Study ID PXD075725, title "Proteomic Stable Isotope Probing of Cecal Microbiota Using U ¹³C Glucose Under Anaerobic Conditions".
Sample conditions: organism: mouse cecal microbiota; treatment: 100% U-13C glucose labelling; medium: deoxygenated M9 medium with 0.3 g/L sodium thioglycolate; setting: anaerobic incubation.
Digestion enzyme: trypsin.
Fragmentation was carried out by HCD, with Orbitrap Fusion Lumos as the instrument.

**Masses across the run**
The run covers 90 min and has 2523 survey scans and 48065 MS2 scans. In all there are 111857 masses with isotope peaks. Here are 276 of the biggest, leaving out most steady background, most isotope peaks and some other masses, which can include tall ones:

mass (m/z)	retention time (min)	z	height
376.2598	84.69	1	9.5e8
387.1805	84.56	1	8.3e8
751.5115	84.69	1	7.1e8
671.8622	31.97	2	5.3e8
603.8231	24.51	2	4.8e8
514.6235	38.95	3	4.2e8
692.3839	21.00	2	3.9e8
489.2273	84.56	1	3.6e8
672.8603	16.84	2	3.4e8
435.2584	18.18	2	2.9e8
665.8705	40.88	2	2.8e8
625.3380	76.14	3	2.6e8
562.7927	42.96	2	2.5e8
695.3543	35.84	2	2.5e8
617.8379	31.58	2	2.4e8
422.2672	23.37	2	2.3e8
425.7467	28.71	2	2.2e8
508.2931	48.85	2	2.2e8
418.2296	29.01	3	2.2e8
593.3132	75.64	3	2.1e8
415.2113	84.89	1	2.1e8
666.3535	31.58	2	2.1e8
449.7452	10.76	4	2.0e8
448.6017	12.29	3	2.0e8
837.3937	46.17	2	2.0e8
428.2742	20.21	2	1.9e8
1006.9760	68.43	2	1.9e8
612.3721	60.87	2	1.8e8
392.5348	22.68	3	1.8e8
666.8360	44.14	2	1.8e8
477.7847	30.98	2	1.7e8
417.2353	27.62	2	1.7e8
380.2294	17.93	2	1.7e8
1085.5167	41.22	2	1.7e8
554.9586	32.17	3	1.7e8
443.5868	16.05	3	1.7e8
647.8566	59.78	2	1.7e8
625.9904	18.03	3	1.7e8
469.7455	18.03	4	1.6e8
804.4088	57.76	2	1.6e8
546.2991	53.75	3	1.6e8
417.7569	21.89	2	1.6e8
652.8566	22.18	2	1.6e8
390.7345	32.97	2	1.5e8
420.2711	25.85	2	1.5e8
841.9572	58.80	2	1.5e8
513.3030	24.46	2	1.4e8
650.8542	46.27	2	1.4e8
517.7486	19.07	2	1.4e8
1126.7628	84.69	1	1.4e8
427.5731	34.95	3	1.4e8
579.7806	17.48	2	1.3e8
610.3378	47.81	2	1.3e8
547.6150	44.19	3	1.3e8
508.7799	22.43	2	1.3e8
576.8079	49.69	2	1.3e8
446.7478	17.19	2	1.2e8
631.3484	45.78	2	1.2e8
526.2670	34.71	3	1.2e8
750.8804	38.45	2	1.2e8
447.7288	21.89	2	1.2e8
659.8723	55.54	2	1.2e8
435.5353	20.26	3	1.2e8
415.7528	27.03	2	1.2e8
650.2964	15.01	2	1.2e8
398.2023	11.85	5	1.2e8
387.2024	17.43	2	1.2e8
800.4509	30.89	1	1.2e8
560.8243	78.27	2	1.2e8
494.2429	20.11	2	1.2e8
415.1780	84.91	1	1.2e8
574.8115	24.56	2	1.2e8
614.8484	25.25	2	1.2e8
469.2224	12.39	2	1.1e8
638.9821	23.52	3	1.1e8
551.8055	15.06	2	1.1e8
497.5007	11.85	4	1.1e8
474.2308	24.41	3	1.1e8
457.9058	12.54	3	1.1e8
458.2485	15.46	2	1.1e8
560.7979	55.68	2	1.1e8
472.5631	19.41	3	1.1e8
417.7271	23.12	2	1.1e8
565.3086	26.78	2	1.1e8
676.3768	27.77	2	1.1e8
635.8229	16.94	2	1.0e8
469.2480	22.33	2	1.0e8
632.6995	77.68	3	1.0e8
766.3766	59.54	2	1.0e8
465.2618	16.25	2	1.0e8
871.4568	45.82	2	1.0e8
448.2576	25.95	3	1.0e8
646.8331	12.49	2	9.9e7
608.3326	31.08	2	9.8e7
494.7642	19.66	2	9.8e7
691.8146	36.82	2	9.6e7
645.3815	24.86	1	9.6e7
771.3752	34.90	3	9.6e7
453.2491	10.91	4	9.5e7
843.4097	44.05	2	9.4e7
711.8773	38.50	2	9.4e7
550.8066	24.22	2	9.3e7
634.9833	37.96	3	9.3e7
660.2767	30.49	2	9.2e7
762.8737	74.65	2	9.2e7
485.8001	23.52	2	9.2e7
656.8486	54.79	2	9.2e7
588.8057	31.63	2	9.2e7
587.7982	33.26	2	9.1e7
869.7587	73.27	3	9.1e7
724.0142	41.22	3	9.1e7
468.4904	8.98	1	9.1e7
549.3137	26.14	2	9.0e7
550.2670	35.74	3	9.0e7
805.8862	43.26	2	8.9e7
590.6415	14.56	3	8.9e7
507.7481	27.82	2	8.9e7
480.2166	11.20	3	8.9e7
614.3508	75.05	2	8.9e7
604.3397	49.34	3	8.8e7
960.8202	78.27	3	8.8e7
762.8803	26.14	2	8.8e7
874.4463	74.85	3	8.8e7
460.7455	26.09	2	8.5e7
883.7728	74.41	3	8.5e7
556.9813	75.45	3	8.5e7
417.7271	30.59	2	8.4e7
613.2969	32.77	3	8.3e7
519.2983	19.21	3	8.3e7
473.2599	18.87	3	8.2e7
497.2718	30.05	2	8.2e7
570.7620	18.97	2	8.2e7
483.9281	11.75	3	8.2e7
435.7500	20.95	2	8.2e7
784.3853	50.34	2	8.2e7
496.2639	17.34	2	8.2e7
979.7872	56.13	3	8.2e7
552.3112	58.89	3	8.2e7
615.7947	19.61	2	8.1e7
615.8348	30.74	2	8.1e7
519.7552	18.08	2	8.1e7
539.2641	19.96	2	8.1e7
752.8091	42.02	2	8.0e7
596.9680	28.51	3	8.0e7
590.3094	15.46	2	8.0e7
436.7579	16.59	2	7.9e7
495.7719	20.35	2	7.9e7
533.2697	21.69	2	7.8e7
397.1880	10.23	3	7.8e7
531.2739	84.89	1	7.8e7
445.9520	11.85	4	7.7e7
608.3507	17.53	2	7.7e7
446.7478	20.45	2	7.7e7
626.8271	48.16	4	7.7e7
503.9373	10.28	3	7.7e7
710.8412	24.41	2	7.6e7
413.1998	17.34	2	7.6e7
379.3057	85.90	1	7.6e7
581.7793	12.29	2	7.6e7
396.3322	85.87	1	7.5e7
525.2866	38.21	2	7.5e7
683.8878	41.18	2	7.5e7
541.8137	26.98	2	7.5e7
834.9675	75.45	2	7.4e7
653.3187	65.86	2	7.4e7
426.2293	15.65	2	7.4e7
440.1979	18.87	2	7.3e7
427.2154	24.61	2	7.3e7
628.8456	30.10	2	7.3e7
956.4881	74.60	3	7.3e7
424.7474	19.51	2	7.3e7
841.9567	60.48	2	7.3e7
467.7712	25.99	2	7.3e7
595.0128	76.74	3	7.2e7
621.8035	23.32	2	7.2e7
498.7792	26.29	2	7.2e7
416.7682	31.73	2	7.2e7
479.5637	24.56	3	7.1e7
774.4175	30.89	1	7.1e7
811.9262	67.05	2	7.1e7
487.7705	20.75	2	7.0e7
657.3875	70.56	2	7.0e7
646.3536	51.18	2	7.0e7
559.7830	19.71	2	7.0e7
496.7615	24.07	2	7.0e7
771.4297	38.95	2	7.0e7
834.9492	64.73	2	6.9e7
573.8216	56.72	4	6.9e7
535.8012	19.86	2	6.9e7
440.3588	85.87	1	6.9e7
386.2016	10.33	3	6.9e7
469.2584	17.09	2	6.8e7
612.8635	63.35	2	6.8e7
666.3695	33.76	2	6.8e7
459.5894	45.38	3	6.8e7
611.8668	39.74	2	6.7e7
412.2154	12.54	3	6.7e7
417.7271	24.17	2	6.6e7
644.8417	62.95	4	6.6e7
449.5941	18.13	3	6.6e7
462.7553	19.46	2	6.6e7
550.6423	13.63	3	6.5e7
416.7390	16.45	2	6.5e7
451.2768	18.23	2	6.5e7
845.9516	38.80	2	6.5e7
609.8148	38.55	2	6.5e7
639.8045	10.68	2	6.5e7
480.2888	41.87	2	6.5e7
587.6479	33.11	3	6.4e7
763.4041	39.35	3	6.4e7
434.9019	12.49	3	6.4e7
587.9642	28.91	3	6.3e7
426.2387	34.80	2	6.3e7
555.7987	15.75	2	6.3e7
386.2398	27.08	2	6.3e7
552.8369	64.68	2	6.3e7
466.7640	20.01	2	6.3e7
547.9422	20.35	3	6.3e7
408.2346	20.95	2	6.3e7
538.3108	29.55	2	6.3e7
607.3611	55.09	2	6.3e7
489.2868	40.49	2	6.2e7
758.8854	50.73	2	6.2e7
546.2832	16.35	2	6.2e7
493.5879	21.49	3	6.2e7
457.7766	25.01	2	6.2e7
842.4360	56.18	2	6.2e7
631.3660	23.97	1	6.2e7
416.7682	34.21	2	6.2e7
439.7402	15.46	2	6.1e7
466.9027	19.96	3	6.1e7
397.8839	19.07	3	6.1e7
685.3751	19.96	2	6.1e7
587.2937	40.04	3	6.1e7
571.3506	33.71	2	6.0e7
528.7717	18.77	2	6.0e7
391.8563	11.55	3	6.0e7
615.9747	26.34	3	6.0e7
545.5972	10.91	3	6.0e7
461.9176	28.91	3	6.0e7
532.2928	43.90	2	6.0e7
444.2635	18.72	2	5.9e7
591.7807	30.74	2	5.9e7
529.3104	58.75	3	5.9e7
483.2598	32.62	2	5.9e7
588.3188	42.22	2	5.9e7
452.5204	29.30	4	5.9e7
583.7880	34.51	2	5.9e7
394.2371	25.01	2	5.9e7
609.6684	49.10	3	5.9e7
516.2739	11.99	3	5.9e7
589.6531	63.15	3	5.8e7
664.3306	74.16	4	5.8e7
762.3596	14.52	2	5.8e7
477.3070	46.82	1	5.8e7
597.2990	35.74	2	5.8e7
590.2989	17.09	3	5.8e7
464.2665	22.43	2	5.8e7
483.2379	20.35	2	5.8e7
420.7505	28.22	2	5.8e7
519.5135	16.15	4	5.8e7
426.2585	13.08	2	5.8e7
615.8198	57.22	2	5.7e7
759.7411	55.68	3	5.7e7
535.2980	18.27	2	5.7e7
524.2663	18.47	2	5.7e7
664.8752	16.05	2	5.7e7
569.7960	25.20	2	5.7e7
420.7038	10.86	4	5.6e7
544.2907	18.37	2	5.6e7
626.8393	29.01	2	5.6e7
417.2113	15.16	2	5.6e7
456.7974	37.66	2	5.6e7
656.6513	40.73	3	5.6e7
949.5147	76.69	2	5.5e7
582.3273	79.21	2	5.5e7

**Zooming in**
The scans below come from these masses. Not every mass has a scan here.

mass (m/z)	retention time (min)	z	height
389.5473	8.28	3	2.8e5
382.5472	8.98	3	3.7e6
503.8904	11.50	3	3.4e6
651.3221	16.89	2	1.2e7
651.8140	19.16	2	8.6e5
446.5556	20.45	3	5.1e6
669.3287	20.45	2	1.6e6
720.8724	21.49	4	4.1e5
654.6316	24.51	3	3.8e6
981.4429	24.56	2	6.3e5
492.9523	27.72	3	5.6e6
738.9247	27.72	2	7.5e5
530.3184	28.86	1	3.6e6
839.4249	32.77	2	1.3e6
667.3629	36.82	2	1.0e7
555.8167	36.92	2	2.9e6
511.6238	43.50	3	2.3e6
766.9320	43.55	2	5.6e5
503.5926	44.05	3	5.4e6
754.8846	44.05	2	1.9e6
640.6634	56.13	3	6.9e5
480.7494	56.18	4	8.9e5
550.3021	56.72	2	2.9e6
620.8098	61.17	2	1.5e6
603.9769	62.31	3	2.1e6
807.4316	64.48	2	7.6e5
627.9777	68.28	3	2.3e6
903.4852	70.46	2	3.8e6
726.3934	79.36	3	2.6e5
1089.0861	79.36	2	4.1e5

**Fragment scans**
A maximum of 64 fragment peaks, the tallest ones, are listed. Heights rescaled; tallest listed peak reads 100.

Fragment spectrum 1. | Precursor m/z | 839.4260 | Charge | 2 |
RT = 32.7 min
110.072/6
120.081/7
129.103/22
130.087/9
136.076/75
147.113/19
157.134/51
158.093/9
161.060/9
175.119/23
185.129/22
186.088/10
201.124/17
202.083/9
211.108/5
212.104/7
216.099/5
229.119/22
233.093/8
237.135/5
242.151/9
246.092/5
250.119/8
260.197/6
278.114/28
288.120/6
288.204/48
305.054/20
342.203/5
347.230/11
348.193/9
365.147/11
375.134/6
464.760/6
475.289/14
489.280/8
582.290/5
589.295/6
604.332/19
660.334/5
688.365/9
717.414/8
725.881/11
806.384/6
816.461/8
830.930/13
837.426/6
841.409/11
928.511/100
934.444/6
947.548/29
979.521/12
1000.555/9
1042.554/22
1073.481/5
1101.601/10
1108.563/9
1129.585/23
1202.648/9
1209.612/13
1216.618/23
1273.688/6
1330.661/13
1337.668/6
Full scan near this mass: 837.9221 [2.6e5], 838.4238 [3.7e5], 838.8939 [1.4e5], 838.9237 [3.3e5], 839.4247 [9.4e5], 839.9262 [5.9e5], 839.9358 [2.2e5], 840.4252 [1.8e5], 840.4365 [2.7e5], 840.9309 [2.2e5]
Ion assignments:
y1: 147.113
y2: 260.197
y3: 347.230
y4: 475.289
y5: 604.332
y6: 717.414
y8: 928.511
y8^2: 464.760
y9: 1042.554
y10: 1129.585
y11: 1216.618
y12: 1330.661
b2: 185.129
b3: 348.193
y1-H2O: 129.103
y1-NH3: 130.087
a2: 157.134
int SI: 201.124
int NS: 202.083
int NP: 212.104
int QS: 216.099
int YN-CO: 250.119
int YN: 278.114
int YNS: 365.147
int PNLEQ: 582.290
imm(Y): 136.076
Shortlist:
#1 AIYNSSNPNLEQSIK, probability 99%
Probable co-eluting peptide: EVIQTEYKVEGDLR, charge 2, m/z 839.94; its peaks: y1 175.119, b2 229.119, y2 288.204, b3 342.203, y5 589.295, y6 688.365, y7 816.461, y8 979.521, y9 1108.563, y10 1209.612, y11 1337.668

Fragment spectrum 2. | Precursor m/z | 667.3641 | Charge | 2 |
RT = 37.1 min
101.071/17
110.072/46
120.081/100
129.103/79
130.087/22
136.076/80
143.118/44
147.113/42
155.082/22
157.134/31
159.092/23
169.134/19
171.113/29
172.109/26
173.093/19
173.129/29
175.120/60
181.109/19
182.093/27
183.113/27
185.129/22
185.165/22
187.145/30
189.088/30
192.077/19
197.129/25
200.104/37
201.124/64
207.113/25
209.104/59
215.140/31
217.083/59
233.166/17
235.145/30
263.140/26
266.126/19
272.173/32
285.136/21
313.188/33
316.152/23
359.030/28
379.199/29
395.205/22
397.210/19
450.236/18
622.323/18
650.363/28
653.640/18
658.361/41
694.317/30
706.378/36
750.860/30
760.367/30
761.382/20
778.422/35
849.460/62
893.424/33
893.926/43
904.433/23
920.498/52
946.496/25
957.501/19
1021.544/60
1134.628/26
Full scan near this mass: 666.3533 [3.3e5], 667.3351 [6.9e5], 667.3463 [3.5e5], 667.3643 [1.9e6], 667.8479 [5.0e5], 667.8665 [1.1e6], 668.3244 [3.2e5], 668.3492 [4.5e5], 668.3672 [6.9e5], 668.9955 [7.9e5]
Ion assignments:
y1: 175.120
y3: 395.205
y6: 650.363
y7: 778.422
y8: 849.460
y9: 920.498
y10: 1021.544
y11: 1134.628
b2: 200.104
b3: 313.188
b2-H2O: 182.093
b4-NH3: 397.210
a1: 101.071
a2: 172.109
precursor-H2O^2: 658.361
imm(Y): 136.076
Shortlist:
#1 QALTAAQAALGYR, probability 99%

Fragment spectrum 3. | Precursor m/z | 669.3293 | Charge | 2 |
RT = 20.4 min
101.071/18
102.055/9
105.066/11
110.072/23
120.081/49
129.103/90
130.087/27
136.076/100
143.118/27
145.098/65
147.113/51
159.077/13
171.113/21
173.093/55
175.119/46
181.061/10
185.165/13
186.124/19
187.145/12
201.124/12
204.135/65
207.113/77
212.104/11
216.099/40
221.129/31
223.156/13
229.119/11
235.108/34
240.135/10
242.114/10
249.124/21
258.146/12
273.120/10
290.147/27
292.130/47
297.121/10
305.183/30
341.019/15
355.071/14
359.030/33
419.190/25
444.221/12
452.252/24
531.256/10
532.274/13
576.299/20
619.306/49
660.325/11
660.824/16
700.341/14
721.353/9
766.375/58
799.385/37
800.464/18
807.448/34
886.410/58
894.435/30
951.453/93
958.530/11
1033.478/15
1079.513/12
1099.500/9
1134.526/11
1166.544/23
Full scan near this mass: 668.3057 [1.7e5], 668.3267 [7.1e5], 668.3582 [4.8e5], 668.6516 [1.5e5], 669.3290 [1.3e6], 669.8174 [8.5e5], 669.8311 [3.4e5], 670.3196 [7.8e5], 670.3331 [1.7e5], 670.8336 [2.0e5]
Ion assignments:
y1: 147.113
y2: 204.135
y3: 305.183
y4: 452.252
y8: 894.435
y10^2: 576.299
b4: 444.221
b8: 886.410
b9: 1033.478
b10: 1134.526
y1-H2O: 129.103
y1-NH3: 130.087
y2-H2O: 186.124
a2: 159.077
precursor-H2O^2: 660.325
precursor-NH3^2: 660.824
imm(E): 102.055
imm(F): 120.081
Shortlist:
#1 GETRPMVDFTGK, probability 99%
Probable co-eluting peptide: TASQGQFSIEDR, charge 2, m/z 669.82; its peaks: b2 173.093, y1 175.119, y2 290.147, y3 419.190, y4 532.274, y5 619.306, y6 766.375, y8 951.453, y9 1079.513, y10 1166.544

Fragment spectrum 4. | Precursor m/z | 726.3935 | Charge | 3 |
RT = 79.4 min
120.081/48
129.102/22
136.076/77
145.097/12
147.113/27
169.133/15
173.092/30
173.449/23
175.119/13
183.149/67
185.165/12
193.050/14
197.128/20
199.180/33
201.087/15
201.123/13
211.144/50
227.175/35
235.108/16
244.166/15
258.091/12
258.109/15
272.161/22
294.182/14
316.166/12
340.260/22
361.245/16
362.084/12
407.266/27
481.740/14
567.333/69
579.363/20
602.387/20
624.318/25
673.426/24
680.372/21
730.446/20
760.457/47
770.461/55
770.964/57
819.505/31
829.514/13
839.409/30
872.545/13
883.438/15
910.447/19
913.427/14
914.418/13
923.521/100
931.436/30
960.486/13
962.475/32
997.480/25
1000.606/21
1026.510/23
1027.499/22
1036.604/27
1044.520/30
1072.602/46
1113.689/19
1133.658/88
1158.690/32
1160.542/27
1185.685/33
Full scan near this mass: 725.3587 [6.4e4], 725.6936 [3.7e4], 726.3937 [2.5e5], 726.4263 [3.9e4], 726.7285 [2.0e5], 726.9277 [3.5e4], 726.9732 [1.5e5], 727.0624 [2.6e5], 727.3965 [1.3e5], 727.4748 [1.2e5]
Ion assignments:
y1: 147.113
y3: 361.245
y5: 602.387
y6: 673.426
y7: 760.457
y8: 923.521
y9: 1036.604
y10: 1133.658
y10^2: 567.333
y14^2: 770.461
b9: 931.436
b10: 1044.520
y1-H2O: 129.102
b3-H2O: 258.091
b9-H2O: 913.427
b10-H2O: 1026.510
b10-NH3: 1027.499
int PV-CO: 169.133
int LP-CO: 183.149
int PV: 197.128
int LP: 211.144
int SAL: 272.161
int PPV: 294.182
int PPVL: 407.266
imm(F): 120.081
imm(Y): 136.076
y14^2 13C: 770.964
Shortlist:
#1 GSMFNTPPVLPIYSALQTLK, probability 99%

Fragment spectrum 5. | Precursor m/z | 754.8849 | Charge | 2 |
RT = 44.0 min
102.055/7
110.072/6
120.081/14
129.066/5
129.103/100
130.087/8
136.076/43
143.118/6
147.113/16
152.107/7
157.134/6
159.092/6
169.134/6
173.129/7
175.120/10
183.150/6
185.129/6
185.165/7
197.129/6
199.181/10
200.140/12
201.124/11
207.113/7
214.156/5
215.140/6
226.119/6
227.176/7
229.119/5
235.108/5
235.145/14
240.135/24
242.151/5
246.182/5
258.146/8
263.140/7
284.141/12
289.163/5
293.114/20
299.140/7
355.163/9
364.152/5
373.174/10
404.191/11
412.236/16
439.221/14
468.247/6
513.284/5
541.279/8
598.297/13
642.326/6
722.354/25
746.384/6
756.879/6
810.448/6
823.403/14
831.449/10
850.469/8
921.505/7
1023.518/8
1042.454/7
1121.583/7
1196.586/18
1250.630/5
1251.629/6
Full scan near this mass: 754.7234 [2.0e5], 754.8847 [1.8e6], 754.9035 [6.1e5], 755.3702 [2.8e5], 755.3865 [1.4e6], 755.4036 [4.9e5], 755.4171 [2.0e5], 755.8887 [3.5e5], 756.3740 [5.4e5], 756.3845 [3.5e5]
Ion assignments:
y3: 439.221
y5: 722.354
y6: 823.403
y8: 1023.518
y10: 1251.629
b2: 258.146
b3: 373.174
y2-H2O: 293.114
b2-H2O: 240.135
b3-H2O: 355.163
b4-H2O: 468.247
a1: 102.055
int PWK: 412.236
int TPWK: 513.284
int PWKE: 541.279
imm(Y): 136.076
imm(W): 159.092
Shortlist:
#1 EKDLSITPWKEY, probability 99%

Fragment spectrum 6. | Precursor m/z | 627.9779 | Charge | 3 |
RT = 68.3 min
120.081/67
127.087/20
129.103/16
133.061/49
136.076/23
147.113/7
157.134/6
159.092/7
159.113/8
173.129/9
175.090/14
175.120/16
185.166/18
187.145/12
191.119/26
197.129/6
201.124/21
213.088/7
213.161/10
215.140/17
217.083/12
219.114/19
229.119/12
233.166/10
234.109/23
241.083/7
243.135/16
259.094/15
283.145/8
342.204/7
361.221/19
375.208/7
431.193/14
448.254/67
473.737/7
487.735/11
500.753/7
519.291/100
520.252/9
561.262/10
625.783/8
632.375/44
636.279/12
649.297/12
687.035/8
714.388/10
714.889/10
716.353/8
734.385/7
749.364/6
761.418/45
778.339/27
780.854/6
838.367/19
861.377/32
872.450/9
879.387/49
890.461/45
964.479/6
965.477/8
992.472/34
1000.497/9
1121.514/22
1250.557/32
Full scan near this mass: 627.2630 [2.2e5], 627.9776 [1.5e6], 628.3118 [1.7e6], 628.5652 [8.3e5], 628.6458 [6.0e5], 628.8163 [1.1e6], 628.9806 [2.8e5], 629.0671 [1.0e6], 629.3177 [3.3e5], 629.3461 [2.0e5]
Ion assignments:
y1: 175.120
y3: 361.221
y4: 448.254
y5: 519.291
y6: 632.375
y7: 761.418
y8: 890.461
b4: 520.252
b5: 649.297
b6: 778.339
b7: 879.387
b8: 992.472
b9: 1121.514
b9^2: 561.262
b10: 1250.557
b10^2: 625.783
y8-H2O: 872.450
b7-H2O: 861.377
b7-H2O^2: 431.193
b8-H2O^2: 487.735
a8: 964.479
int TL-CO: 187.145
int TL-H2O: 197.129
int TL: 215.140
int EE-H2O: 241.083
int LE: 243.135
int EE: 259.094
imm(F): 120.081
a8 13C: 965.477
Shortlist:
#1 RTFDEETLEELASSVR, probability 99%

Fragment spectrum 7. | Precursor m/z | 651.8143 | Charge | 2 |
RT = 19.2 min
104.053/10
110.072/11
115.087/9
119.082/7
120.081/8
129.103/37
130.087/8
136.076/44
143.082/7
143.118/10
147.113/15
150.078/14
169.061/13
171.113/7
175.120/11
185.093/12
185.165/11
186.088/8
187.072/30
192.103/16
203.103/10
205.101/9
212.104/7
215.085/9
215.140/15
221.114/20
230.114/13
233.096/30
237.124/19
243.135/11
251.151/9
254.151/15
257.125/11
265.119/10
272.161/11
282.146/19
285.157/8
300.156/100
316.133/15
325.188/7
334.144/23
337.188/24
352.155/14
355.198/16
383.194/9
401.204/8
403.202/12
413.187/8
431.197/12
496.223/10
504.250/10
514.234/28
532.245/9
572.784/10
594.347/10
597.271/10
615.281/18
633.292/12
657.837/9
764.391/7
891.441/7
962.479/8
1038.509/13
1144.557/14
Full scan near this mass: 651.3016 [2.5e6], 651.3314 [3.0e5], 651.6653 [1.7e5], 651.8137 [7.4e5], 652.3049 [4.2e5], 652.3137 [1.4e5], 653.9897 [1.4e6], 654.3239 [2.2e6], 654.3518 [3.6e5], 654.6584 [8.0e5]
Ion assignments:
y1: 147.113
y9: 1038.509
b2: 265.119
b3: 352.155
y1-H2O: 129.103
y1-NH3: 130.087
b3-H2O: 334.144
a2: 237.124
imm(Y): 136.076
Shortlist:
#1 YTSAQQ[Deamidated]AEYLK, probability 15%
#2 YTSAQ[Deamidated]QAEYLK, probability 15%

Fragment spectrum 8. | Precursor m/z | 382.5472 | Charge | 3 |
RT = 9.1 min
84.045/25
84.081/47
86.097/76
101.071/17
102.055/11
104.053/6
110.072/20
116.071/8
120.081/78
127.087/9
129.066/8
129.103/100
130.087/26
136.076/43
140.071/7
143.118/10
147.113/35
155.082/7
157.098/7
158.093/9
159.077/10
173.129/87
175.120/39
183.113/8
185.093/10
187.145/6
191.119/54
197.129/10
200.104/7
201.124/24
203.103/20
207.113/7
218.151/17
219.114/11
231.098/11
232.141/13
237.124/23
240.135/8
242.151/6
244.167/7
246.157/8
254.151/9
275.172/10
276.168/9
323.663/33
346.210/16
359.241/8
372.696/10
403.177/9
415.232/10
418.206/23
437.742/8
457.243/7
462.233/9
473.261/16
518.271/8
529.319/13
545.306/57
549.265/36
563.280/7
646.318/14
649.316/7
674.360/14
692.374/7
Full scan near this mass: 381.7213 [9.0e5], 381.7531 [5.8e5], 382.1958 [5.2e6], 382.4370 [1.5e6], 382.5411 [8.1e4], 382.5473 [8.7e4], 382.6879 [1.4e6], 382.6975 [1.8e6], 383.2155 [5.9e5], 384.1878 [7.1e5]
Ion assignments:
y1: 175.120
y2: 232.141
y4: 418.206
y6: 674.360
y8^2: 437.742
y9^2: 473.261
b2: 201.124
y1-NH3: 158.093
b2-H2O: 183.113
b3-H2O: 254.151
a2: 173.129
a3: 244.167
imm(E-H2O): 84.045
imm(K-NH3): 84.081
imm(L/I): 86.097
imm(Q): 101.071
imm(E): 102.055
Shortlist:
#1 TVASLQKGEGR, probability 95%

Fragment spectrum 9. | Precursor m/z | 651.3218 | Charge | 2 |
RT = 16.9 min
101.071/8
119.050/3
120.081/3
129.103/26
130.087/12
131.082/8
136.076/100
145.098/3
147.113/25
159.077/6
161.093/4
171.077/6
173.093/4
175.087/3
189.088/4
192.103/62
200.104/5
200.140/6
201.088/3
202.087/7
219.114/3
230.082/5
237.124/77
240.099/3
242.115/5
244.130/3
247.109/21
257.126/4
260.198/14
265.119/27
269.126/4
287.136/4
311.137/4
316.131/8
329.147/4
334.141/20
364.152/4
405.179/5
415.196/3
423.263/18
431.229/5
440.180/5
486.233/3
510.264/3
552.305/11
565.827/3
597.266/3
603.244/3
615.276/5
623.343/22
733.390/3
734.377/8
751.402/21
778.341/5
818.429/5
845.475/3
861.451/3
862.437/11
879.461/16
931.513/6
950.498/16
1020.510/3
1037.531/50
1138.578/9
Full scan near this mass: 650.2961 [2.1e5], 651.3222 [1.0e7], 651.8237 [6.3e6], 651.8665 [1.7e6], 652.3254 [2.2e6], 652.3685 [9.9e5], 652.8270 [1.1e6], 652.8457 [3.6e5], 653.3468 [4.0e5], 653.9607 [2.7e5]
Ion assignments:
y1: 147.113
y2: 260.198
y3: 423.263
y4: 552.305
y5: 623.343
y6: 751.402
y7: 879.461
y8: 950.498
y9: 1037.531
y10: 1138.578
b2: 265.119
y1-H2O: 129.103
y1-NH3: 130.087
y6-H2O: 733.390
y6-NH3: 734.377
y7-H2O: 861.451
y7-NH3: 862.437
y7-H2O^2: 431.229
y9-NH3: 1020.510
y9-H2O^2: 510.264
b2-H2O: 247.109
b3-H2O: 334.141
b4-H2O: 405.179
a2: 237.124
int SA-CO: 131.082
int SA: 159.077
int TS-CO: 161.093
int TS-H2O: 171.077
int AE-CO: 173.093
int TS: 189.088
int AQ: 200.104
int AE: 201.088
int QQ: 257.126
int SAQ-H2O: 269.126
int SAQ: 287.136
int QAE-H2O: 311.137
int QAE: 329.147
int AEY: 364.152
int SAQQ: 415.196
imm(Q): 101.071
imm(Y): 136.076
Shortlist:
#1 YTSAQQAEYLK, probability 99%

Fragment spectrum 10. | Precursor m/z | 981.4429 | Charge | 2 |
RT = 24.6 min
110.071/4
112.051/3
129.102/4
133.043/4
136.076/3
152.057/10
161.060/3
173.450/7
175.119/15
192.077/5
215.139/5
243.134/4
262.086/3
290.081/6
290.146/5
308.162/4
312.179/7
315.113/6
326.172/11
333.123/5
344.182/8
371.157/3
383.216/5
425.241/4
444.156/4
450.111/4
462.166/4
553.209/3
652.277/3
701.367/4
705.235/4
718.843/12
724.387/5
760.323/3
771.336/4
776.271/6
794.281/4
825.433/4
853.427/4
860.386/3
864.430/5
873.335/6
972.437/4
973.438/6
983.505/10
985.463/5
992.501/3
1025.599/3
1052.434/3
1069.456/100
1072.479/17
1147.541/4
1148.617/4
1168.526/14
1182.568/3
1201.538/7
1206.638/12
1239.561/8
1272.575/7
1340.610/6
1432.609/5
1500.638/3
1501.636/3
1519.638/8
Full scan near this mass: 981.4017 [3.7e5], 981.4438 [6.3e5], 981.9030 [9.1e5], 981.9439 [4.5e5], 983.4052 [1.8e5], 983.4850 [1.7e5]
Ion assignments:
y1: 175.119
y2: 312.179
y3: 383.216
y7: 724.387
y8: 825.433
y9: 985.463
y11: 1201.538
y12: 1272.575
y13: 1432.609
y14: 1519.638
y14^2: 760.323
y16^2: 860.386
b2: 243.134
b3: 344.182
y14-H2O: 1501.636
b3-H2O: 326.172
b4-H2O: 425.241
a2: 215.139
precursor-H2O^2: 972.437
imm(H): 110.071
imm(C(cam)): 133.043
Shortlist:
#1 ELTVSC[Carbamidomethyl]AESC[Carbamidomethyl]TGGNLAHR, probability 99%
Probable co-eluting peptide: ATC[Carbamidomethyl]EC[Carbamidomethyl]TAVPVC[Carbamidomethyl]C[Carbamidomethyl]GSAYR, charge 2, m/z 981.40; its peaks: b3 333.123, b4 462.166, b7 794.281, y7 873.335, y9 1069.456, y10 1168.526, y11 1239.561, y12 1340.610, y13 1500.638

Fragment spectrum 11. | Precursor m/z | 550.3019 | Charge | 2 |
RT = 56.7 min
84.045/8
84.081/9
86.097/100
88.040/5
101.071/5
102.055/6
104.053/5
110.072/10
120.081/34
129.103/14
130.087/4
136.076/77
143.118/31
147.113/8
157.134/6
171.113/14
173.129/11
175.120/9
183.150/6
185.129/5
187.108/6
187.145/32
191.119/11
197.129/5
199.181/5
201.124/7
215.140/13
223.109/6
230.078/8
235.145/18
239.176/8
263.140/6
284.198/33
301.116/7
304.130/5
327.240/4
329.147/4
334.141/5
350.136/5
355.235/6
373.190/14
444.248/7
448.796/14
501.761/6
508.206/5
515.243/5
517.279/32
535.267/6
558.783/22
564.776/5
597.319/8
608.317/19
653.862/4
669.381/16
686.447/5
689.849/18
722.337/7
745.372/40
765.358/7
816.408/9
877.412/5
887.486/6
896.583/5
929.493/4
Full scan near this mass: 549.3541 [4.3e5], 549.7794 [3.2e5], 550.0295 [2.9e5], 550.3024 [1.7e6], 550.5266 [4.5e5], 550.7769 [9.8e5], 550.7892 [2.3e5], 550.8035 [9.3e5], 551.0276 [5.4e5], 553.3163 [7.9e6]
Ion assignments:
y1: 147.113
y4: 517.279
y6: 745.372
y6^2: 373.190
y7: 816.408
y8: 929.493
b2: 171.113
b3: 284.198
b4: 355.235
y1-H2O: 129.103
y1-NH3: 130.087
a2: 143.118
a4: 327.240
imm(K-NH3): 84.081
imm(L/I): 86.097
imm(M): 104.053
Shortlist:
#1 GLLAPMPWSK, probability 99%

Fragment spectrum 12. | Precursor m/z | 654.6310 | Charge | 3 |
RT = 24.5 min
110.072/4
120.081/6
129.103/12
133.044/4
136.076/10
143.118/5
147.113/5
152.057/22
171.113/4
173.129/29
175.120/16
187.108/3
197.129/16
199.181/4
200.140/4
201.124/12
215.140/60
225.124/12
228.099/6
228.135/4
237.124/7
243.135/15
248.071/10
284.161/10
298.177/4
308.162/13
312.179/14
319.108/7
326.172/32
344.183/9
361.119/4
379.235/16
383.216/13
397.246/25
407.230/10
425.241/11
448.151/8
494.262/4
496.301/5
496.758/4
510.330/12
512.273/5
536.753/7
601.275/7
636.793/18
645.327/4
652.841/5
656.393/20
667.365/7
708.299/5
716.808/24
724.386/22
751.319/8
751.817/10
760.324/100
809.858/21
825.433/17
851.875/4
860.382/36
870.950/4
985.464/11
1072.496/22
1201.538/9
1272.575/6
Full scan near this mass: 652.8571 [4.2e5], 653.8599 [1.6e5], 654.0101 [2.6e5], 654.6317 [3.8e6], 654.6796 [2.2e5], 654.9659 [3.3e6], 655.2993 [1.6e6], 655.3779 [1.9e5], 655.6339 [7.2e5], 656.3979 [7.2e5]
The same neutral mass as scan 10, in a different charge state and at about the same time. Shared peaks include scan 10's y3, y7, y8, y9, y11, y12, y14^2 and y16^2.
Ion assignments:
y1: 175.120
y2: 312.179
y3: 383.216
y4: 496.301
y6: 667.365
y7: 724.386
y8: 825.433
y9: 985.464
y10: 1072.496
y10^2: 536.753
y11: 1201.538
y11^2: 601.275
y12: 1272.575
y12^2: 636.793
y13^2: 716.808
y14^2: 760.324
y15^2: 809.858
y16^2: 860.382
b2: 243.135
b3: 344.183
y13-NH3^2: 708.299
y14-H2O^2: 751.319
y14-NH3^2: 751.817
y16-NH3^2: 851.875
b2-H2O: 225.124
b3-H2O: 326.172
b4-H2O: 425.241
b5-H2O: 512.273
a2: 215.140
int TV-CO: 173.129
int VS: 187.108
int NL-CO: 200.140
int TV: 201.124
int NL: 228.135
int SC[Carbamidomethyl]: 248.071
int SC[Carbamidomethyl]A: 319.108
int C[Carbamidomethyl]AE: 361.119
int SC[Carbamidomethyl]AE: 448.151
imm(H): 110.072
imm(C(cam)): 133.044
Shortlist:
#1 ELTVSC[Carbamidomethyl]AESC[Carbamidomethyl]TGGNLAHR, probability 99%

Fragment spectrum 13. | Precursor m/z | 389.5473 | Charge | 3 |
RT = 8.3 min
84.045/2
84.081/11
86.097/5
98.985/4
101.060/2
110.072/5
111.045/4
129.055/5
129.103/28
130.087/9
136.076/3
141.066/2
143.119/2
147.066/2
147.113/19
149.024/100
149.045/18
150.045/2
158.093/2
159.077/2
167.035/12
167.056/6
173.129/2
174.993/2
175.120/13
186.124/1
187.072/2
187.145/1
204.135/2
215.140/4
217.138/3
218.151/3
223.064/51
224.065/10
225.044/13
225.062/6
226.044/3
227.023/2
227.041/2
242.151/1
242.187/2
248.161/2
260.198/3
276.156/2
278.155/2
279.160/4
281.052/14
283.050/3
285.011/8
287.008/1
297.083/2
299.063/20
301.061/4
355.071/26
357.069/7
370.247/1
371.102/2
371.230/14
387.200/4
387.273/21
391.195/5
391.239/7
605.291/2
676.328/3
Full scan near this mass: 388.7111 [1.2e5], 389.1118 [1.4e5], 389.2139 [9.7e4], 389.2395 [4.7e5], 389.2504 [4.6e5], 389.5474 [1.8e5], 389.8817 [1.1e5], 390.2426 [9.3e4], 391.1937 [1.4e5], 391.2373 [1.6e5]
Ion assignments: no ion series assigned
Shortlist: not identified

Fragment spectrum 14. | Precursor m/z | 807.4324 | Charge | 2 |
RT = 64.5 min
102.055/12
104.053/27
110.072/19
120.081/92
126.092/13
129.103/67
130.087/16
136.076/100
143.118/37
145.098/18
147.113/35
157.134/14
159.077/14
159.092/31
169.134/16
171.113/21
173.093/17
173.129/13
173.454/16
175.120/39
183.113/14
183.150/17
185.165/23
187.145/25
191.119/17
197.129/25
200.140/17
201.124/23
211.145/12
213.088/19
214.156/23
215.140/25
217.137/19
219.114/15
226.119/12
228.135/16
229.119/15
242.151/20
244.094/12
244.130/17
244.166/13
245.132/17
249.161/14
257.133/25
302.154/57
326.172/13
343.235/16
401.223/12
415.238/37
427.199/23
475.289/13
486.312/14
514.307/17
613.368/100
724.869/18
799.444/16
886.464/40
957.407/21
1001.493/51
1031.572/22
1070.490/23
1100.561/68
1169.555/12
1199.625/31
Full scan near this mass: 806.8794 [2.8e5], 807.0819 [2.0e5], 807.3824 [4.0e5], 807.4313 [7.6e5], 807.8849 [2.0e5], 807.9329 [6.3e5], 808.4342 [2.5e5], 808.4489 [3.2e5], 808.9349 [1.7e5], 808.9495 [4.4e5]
Ion assignments:
y1: 175.120
y10: 1100.561
y11: 1199.625
b2: 171.113
b3: 302.154
b4: 415.238
b5: 514.307
b10: 1001.493
a2: 143.118
a5: 486.312
imm(E): 102.055
imm(M): 104.053
Shortlist:
#1 GIMLVVDGTDPELVR, probability 99%

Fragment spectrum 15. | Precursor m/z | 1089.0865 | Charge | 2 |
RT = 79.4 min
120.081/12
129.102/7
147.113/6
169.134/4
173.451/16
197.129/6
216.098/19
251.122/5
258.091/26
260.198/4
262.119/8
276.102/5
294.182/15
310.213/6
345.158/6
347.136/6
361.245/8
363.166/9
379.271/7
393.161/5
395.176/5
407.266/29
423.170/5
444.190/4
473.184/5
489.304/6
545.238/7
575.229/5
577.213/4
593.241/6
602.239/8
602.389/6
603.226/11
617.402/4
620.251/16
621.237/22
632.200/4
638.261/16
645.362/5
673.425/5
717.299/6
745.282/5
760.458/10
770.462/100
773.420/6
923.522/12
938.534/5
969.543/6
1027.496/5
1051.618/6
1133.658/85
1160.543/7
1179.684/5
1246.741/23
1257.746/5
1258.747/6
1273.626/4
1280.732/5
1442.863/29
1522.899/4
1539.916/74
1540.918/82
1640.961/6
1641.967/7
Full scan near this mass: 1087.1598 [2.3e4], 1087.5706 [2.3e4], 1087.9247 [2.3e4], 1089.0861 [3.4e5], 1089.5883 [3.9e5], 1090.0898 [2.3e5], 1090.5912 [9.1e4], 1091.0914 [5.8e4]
Same neutral mass as scan 4, at another charge and at about the same time. The peaks in common include that scan's y1, y3, y5, y6, y7, y8, y10 and y14^2.
Ion assignments:
y1: 147.113
y2: 260.198
y3: 361.245
y4: 489.304
y5: 602.389
y6: 673.425
y7: 760.458
y8: 923.522
y10: 1133.658
y11: 1246.741
y13: 1442.863
y14: 1539.916
y14^2: 770.462
y15: 1640.961
b3: 276.102
b4: 423.170
b6: 638.261
y1-H2O: 129.102
y14-NH3: 1522.899
b3-H2O: 258.091
b6-H2O: 620.251
b6-NH3: 621.237
b7-H2O: 717.299
b10-NH3: 1027.496
a4: 395.176
int PV-CO: 169.134
int PV: 197.129
int NT: 216.098
int FN: 262.119
int PPV: 294.182
int PVL: 310.213
int FNT-H2O: 345.158
int FNT: 363.166
int MFN: 393.161
int PPVL: 407.266
int PPVLPI: 617.402
int PIYSAL: 645.362
imm(F): 120.081
y14 13C: 1540.918
y15 13C: 1641.967
Shortlist:
#1 GSMFNTPPVLPIYSALQTLK, probability 99%

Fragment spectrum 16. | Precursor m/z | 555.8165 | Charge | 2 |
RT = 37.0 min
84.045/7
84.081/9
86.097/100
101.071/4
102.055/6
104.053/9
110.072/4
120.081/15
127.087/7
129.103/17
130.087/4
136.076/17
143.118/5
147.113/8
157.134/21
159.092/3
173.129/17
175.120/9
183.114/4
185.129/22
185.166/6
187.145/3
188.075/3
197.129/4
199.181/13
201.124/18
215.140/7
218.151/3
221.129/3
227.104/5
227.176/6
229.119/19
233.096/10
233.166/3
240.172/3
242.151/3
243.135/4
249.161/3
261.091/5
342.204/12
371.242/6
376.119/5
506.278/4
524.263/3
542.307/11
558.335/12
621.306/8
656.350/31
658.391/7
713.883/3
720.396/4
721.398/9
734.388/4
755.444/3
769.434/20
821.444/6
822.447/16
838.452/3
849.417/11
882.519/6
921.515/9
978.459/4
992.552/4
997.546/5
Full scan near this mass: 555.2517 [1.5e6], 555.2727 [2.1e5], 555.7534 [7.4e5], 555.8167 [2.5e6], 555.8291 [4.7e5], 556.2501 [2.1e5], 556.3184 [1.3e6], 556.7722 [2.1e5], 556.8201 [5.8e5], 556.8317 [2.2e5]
Ion assignments:
y1: 175.120
y3: 371.242
y5: 542.307
y6: 656.350
y7: 769.434
y8: 882.519
y9: 997.546
b2: 229.119
b3: 342.204
a2: 201.124
imm(L/I): 86.097
Shortlist:
#1 IDILNGNPVR, probability 99%

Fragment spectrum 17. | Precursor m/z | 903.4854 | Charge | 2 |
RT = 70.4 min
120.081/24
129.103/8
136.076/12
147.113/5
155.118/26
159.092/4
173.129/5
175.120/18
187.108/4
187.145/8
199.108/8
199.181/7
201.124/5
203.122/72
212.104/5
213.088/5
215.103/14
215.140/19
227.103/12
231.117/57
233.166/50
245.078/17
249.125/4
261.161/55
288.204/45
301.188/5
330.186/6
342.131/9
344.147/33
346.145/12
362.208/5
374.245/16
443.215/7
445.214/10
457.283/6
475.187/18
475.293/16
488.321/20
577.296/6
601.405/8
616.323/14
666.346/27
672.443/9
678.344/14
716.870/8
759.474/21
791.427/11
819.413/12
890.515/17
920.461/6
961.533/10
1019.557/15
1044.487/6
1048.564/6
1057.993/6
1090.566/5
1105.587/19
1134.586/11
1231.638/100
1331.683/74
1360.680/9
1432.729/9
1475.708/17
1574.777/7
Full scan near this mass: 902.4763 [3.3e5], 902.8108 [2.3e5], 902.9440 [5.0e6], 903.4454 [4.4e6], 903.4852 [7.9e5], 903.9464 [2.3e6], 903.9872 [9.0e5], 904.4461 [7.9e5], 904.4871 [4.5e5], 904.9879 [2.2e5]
Ion assignments:
y1: 175.120
y2: 288.204
y5: 577.296
y6: 678.344
y7: 791.427
y9: 961.533
y10: 1048.564
y11: 1105.587
y13: 1331.683
y13^2: 666.346
y14: 1432.729
y14^2: 716.870
b2: 261.161
b3: 374.245
b4: 475.293
b4-H2O: 457.283
a2: 233.166
imm(F): 120.081
Shortlist:
#1 FLLTPEGSGLLTSSDIR, probability 99%
Probable co-eluting peptide: VMVDEPDEMSAISILR, charge 2, m/z 902.94; its peaks: b2 231.117, b3 330.186, b4 445.214, y4 488.321, y5 601.405, y6 672.443, y7 759.474, y8 890.515, y9 1019.557, y10 1134.586, y11 1231.638, y12 1360.680, y13 1475.708, y14 1574.777

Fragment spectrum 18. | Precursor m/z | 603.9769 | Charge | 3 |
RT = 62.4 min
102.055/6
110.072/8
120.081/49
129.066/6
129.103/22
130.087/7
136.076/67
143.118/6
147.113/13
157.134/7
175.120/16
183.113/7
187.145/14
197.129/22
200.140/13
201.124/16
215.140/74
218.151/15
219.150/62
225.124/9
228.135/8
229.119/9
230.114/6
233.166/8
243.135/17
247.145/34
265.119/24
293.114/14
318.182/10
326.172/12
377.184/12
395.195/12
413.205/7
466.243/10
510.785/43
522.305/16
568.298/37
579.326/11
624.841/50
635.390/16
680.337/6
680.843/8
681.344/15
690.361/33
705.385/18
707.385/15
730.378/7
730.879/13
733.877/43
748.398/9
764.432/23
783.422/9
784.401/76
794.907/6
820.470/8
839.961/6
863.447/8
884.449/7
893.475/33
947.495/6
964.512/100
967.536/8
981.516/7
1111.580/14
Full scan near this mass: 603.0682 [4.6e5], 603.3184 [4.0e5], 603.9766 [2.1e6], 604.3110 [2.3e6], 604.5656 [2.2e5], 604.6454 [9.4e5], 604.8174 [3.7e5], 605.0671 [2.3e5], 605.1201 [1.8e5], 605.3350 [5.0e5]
Ion assignments:
y1: 175.120
y9^2: 510.785
y10^2: 568.298
y11^2: 624.841
y12^2: 690.361
y13^2: 733.877
y14^2: 784.401
b2: 243.135
b2-H2O: 225.124
b3-H2O: 326.172
b4-H2O: 413.205
a1: 102.055
a2: 215.140
imm(F): 120.081
Shortlist:
#1 EITSMIDGFGTDIVRR, probability 90%

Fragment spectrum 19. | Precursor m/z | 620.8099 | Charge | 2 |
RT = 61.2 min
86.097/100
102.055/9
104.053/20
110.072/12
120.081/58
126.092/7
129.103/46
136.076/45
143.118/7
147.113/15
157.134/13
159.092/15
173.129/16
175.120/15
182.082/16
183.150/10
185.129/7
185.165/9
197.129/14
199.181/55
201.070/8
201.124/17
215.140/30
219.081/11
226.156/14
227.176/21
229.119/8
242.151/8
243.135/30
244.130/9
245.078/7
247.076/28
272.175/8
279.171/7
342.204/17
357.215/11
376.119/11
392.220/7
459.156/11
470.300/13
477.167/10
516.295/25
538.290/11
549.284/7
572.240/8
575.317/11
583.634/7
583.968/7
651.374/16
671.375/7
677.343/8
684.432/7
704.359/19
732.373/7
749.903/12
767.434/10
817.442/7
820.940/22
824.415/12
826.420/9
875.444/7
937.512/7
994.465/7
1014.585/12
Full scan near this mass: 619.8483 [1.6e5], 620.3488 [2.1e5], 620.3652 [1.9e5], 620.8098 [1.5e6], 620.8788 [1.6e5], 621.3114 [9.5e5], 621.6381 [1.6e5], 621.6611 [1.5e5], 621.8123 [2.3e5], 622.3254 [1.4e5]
Ion assignments:
y1: 182.082
y4: 538.290
y5: 651.374
b2: 247.076
b3: 376.119
b4: 477.167
b4-H2O: 459.156
b5-H2O: 572.240
a2: 219.081
int IID: 342.204
int IDK: 357.215
int IIDK: 470.300
imm(L/I): 86.097
imm(E): 102.055
imm(M): 104.053
imm(Y): 136.076
Shortlist:
#1 MDETIIDKLY, probability 99%

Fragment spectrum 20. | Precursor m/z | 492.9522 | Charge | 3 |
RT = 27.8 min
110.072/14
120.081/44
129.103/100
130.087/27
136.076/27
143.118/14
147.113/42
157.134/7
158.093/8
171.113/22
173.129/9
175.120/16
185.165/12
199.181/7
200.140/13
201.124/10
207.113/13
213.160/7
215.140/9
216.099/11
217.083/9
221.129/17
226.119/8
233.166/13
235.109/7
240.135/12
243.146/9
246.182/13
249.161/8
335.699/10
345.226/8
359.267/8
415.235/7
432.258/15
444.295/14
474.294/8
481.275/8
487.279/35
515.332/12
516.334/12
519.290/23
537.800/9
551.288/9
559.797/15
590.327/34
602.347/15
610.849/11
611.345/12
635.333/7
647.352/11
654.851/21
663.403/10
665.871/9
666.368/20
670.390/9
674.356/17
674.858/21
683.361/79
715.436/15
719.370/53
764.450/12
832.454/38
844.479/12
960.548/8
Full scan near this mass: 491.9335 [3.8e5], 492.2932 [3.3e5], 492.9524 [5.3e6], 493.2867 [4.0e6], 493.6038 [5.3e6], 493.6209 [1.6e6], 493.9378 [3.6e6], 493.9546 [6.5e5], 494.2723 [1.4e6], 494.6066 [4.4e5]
Ion assignments:
y1: 147.113
y2: 246.182
y3: 359.267
y4: 474.294
y5: 602.347
y6: 715.436
y7: 844.479
y10^2: 610.849
b9^2: 559.797
b11^2: 665.871
y1-H2O: 129.103
y1-NH3: 130.087
y11-NH3^2: 666.368
b2-NH3: 240.135
b9-NH3^2: 551.288
precursor-NH3^3: 487.279
imm(F): 120.081
Shortlist:
#1 KQTFKELQDIVK, probability 99%
Probable co-eluting peptide: IGSFNKIEASSGIR, charge 3, m/z 493.60; its peaks: b2 171.113, y1 175.120, y3 345.226, y4 432.258, y5 519.290, y6 590.327, b6 647.352, y7 719.370, y8 832.454, y9 960.548

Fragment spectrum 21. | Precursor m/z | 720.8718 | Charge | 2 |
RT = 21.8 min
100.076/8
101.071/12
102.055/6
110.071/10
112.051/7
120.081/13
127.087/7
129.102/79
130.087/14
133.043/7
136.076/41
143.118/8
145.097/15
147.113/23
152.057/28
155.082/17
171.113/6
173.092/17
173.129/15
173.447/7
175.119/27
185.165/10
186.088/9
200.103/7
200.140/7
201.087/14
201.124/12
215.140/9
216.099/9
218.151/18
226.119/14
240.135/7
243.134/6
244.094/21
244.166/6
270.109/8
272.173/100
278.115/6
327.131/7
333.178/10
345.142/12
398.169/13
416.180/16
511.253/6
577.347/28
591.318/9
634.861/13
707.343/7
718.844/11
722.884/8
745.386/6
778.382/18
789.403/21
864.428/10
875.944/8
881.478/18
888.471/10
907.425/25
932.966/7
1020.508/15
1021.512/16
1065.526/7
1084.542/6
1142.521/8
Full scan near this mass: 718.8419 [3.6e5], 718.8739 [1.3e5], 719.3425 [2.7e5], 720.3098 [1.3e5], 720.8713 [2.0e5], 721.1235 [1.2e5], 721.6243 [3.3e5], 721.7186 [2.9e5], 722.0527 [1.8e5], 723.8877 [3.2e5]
Ion assignments: no ion series assigned
Shortlist: unknown

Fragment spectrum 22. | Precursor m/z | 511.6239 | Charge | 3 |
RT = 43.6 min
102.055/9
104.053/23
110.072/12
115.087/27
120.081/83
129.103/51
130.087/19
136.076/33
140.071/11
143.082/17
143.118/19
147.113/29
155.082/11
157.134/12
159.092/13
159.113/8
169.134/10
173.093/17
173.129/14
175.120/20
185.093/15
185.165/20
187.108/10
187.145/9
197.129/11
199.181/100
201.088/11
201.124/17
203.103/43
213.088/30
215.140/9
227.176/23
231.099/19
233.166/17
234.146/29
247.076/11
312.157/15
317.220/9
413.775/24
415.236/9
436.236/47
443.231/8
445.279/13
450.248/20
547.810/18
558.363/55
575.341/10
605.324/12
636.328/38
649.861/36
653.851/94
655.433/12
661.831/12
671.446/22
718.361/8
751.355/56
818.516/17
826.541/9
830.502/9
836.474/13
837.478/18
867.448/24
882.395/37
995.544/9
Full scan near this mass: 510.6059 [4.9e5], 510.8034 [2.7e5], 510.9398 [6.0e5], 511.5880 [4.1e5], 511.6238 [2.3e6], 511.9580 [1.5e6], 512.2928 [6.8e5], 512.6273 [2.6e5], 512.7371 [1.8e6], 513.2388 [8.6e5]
Ion assignments:
y1: 147.113
y2: 234.146
y5: 575.341
y7: 867.448
y8: 995.544
y9^2: 547.810
y10^2: 605.324
y11^2: 653.851
y11^3: 436.236
b2: 227.176
y1-H2O: 129.103
y1-NH3: 130.087
y3-H2O^2: 173.093
a2: 199.181
int PDV: 312.157
imm(E): 102.055
imm(Y): 136.076
Shortlist:
#1 LIPDVKYEVLESK, probability 99%

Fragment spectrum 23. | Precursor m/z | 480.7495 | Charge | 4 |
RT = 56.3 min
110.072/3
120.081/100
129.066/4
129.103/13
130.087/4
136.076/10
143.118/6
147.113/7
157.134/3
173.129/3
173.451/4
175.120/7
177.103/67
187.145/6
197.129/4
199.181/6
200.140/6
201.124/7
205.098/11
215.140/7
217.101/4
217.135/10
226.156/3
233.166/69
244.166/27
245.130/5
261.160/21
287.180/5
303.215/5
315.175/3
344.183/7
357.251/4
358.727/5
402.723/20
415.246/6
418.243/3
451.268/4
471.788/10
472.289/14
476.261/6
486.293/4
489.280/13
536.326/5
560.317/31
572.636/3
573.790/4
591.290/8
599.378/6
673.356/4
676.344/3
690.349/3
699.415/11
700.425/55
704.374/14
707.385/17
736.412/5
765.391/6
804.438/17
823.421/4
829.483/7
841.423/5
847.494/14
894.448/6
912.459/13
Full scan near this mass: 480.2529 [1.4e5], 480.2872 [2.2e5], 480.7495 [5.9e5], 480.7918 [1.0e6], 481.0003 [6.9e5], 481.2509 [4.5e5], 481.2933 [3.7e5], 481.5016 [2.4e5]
Ion assignments:
y1: 147.113
y2: 303.215
y3: 418.243
y4: 489.280
y5: 560.317
y6: 707.385
y7: 804.438
y7^2: 402.723
y8^2: 476.261
y12^2: 673.356
y16^3: 572.636
b2: 205.098
y1-H2O: 129.103
y1-NH3: 130.087
a2: 177.103
int AG: 129.066
int VT-CO: 173.129
int VT: 201.124
int FP-CO: 217.135
int FP: 245.130
imm(H): 110.072
imm(F): 120.081
Shortlist:
#1 GFAGELGHVTFPFAADRK, probability 99%
Probable co-eluting peptide: LFTLEIPK, charge 2, m/z 480.79; its peaks: y2 244.166, b2 261.160, y3 357.251, y4 486.293, y5 599.378, y6 700.425, y7 847.494

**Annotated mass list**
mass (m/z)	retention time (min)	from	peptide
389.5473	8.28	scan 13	unknown
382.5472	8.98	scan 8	TVASLQKGEGR
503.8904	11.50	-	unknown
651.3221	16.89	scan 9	YTSAQQAEYLK
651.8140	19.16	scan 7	YTSAQQ[Deamidated]AEYLK (only a guess)
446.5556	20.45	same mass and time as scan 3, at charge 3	GETRPMVDFTGK
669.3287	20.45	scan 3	GETRPMVDFTGK
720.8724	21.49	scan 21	unknown
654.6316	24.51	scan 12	ELTVSC[Carbamidomethyl]AESC[Carbamidomethyl]TGGNLAHR
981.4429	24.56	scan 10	ELTVSC[Carbamidomethyl]AESC[Carbamidomethyl]TGGNLAHR
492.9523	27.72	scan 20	KQTFKELQDIVK
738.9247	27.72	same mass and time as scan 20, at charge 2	KQTFKELQDIVK
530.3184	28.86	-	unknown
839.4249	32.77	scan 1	AIYNSSNPNLEQSIK
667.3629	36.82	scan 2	QALTAAQAALGYR
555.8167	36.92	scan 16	IDILNGNPVR
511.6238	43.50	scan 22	LIPDVKYEVLESK
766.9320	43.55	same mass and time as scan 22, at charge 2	LIPDVKYEVLESK
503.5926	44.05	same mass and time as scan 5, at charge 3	EKDLSITPWKEY
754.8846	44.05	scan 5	EKDLSITPWKEY
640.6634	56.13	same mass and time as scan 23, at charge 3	GFAGELGHVTFPFAADRK
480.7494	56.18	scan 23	GFAGELGHVTFPFAADRK
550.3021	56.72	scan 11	GLLAPMPWSK
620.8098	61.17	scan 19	MDETIIDKLY
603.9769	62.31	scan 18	EITSMIDGFGTDIVRR
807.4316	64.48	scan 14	GIMLVVDGTDPELVR
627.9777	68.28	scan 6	RTFDEETLEELASSVR
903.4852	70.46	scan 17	FLLTPEGSGLLTSSDIR
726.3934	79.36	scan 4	GSMFNTPPVLPIYSALQTLK
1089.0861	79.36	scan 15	GSMFNTPPVLPIYSALQTLK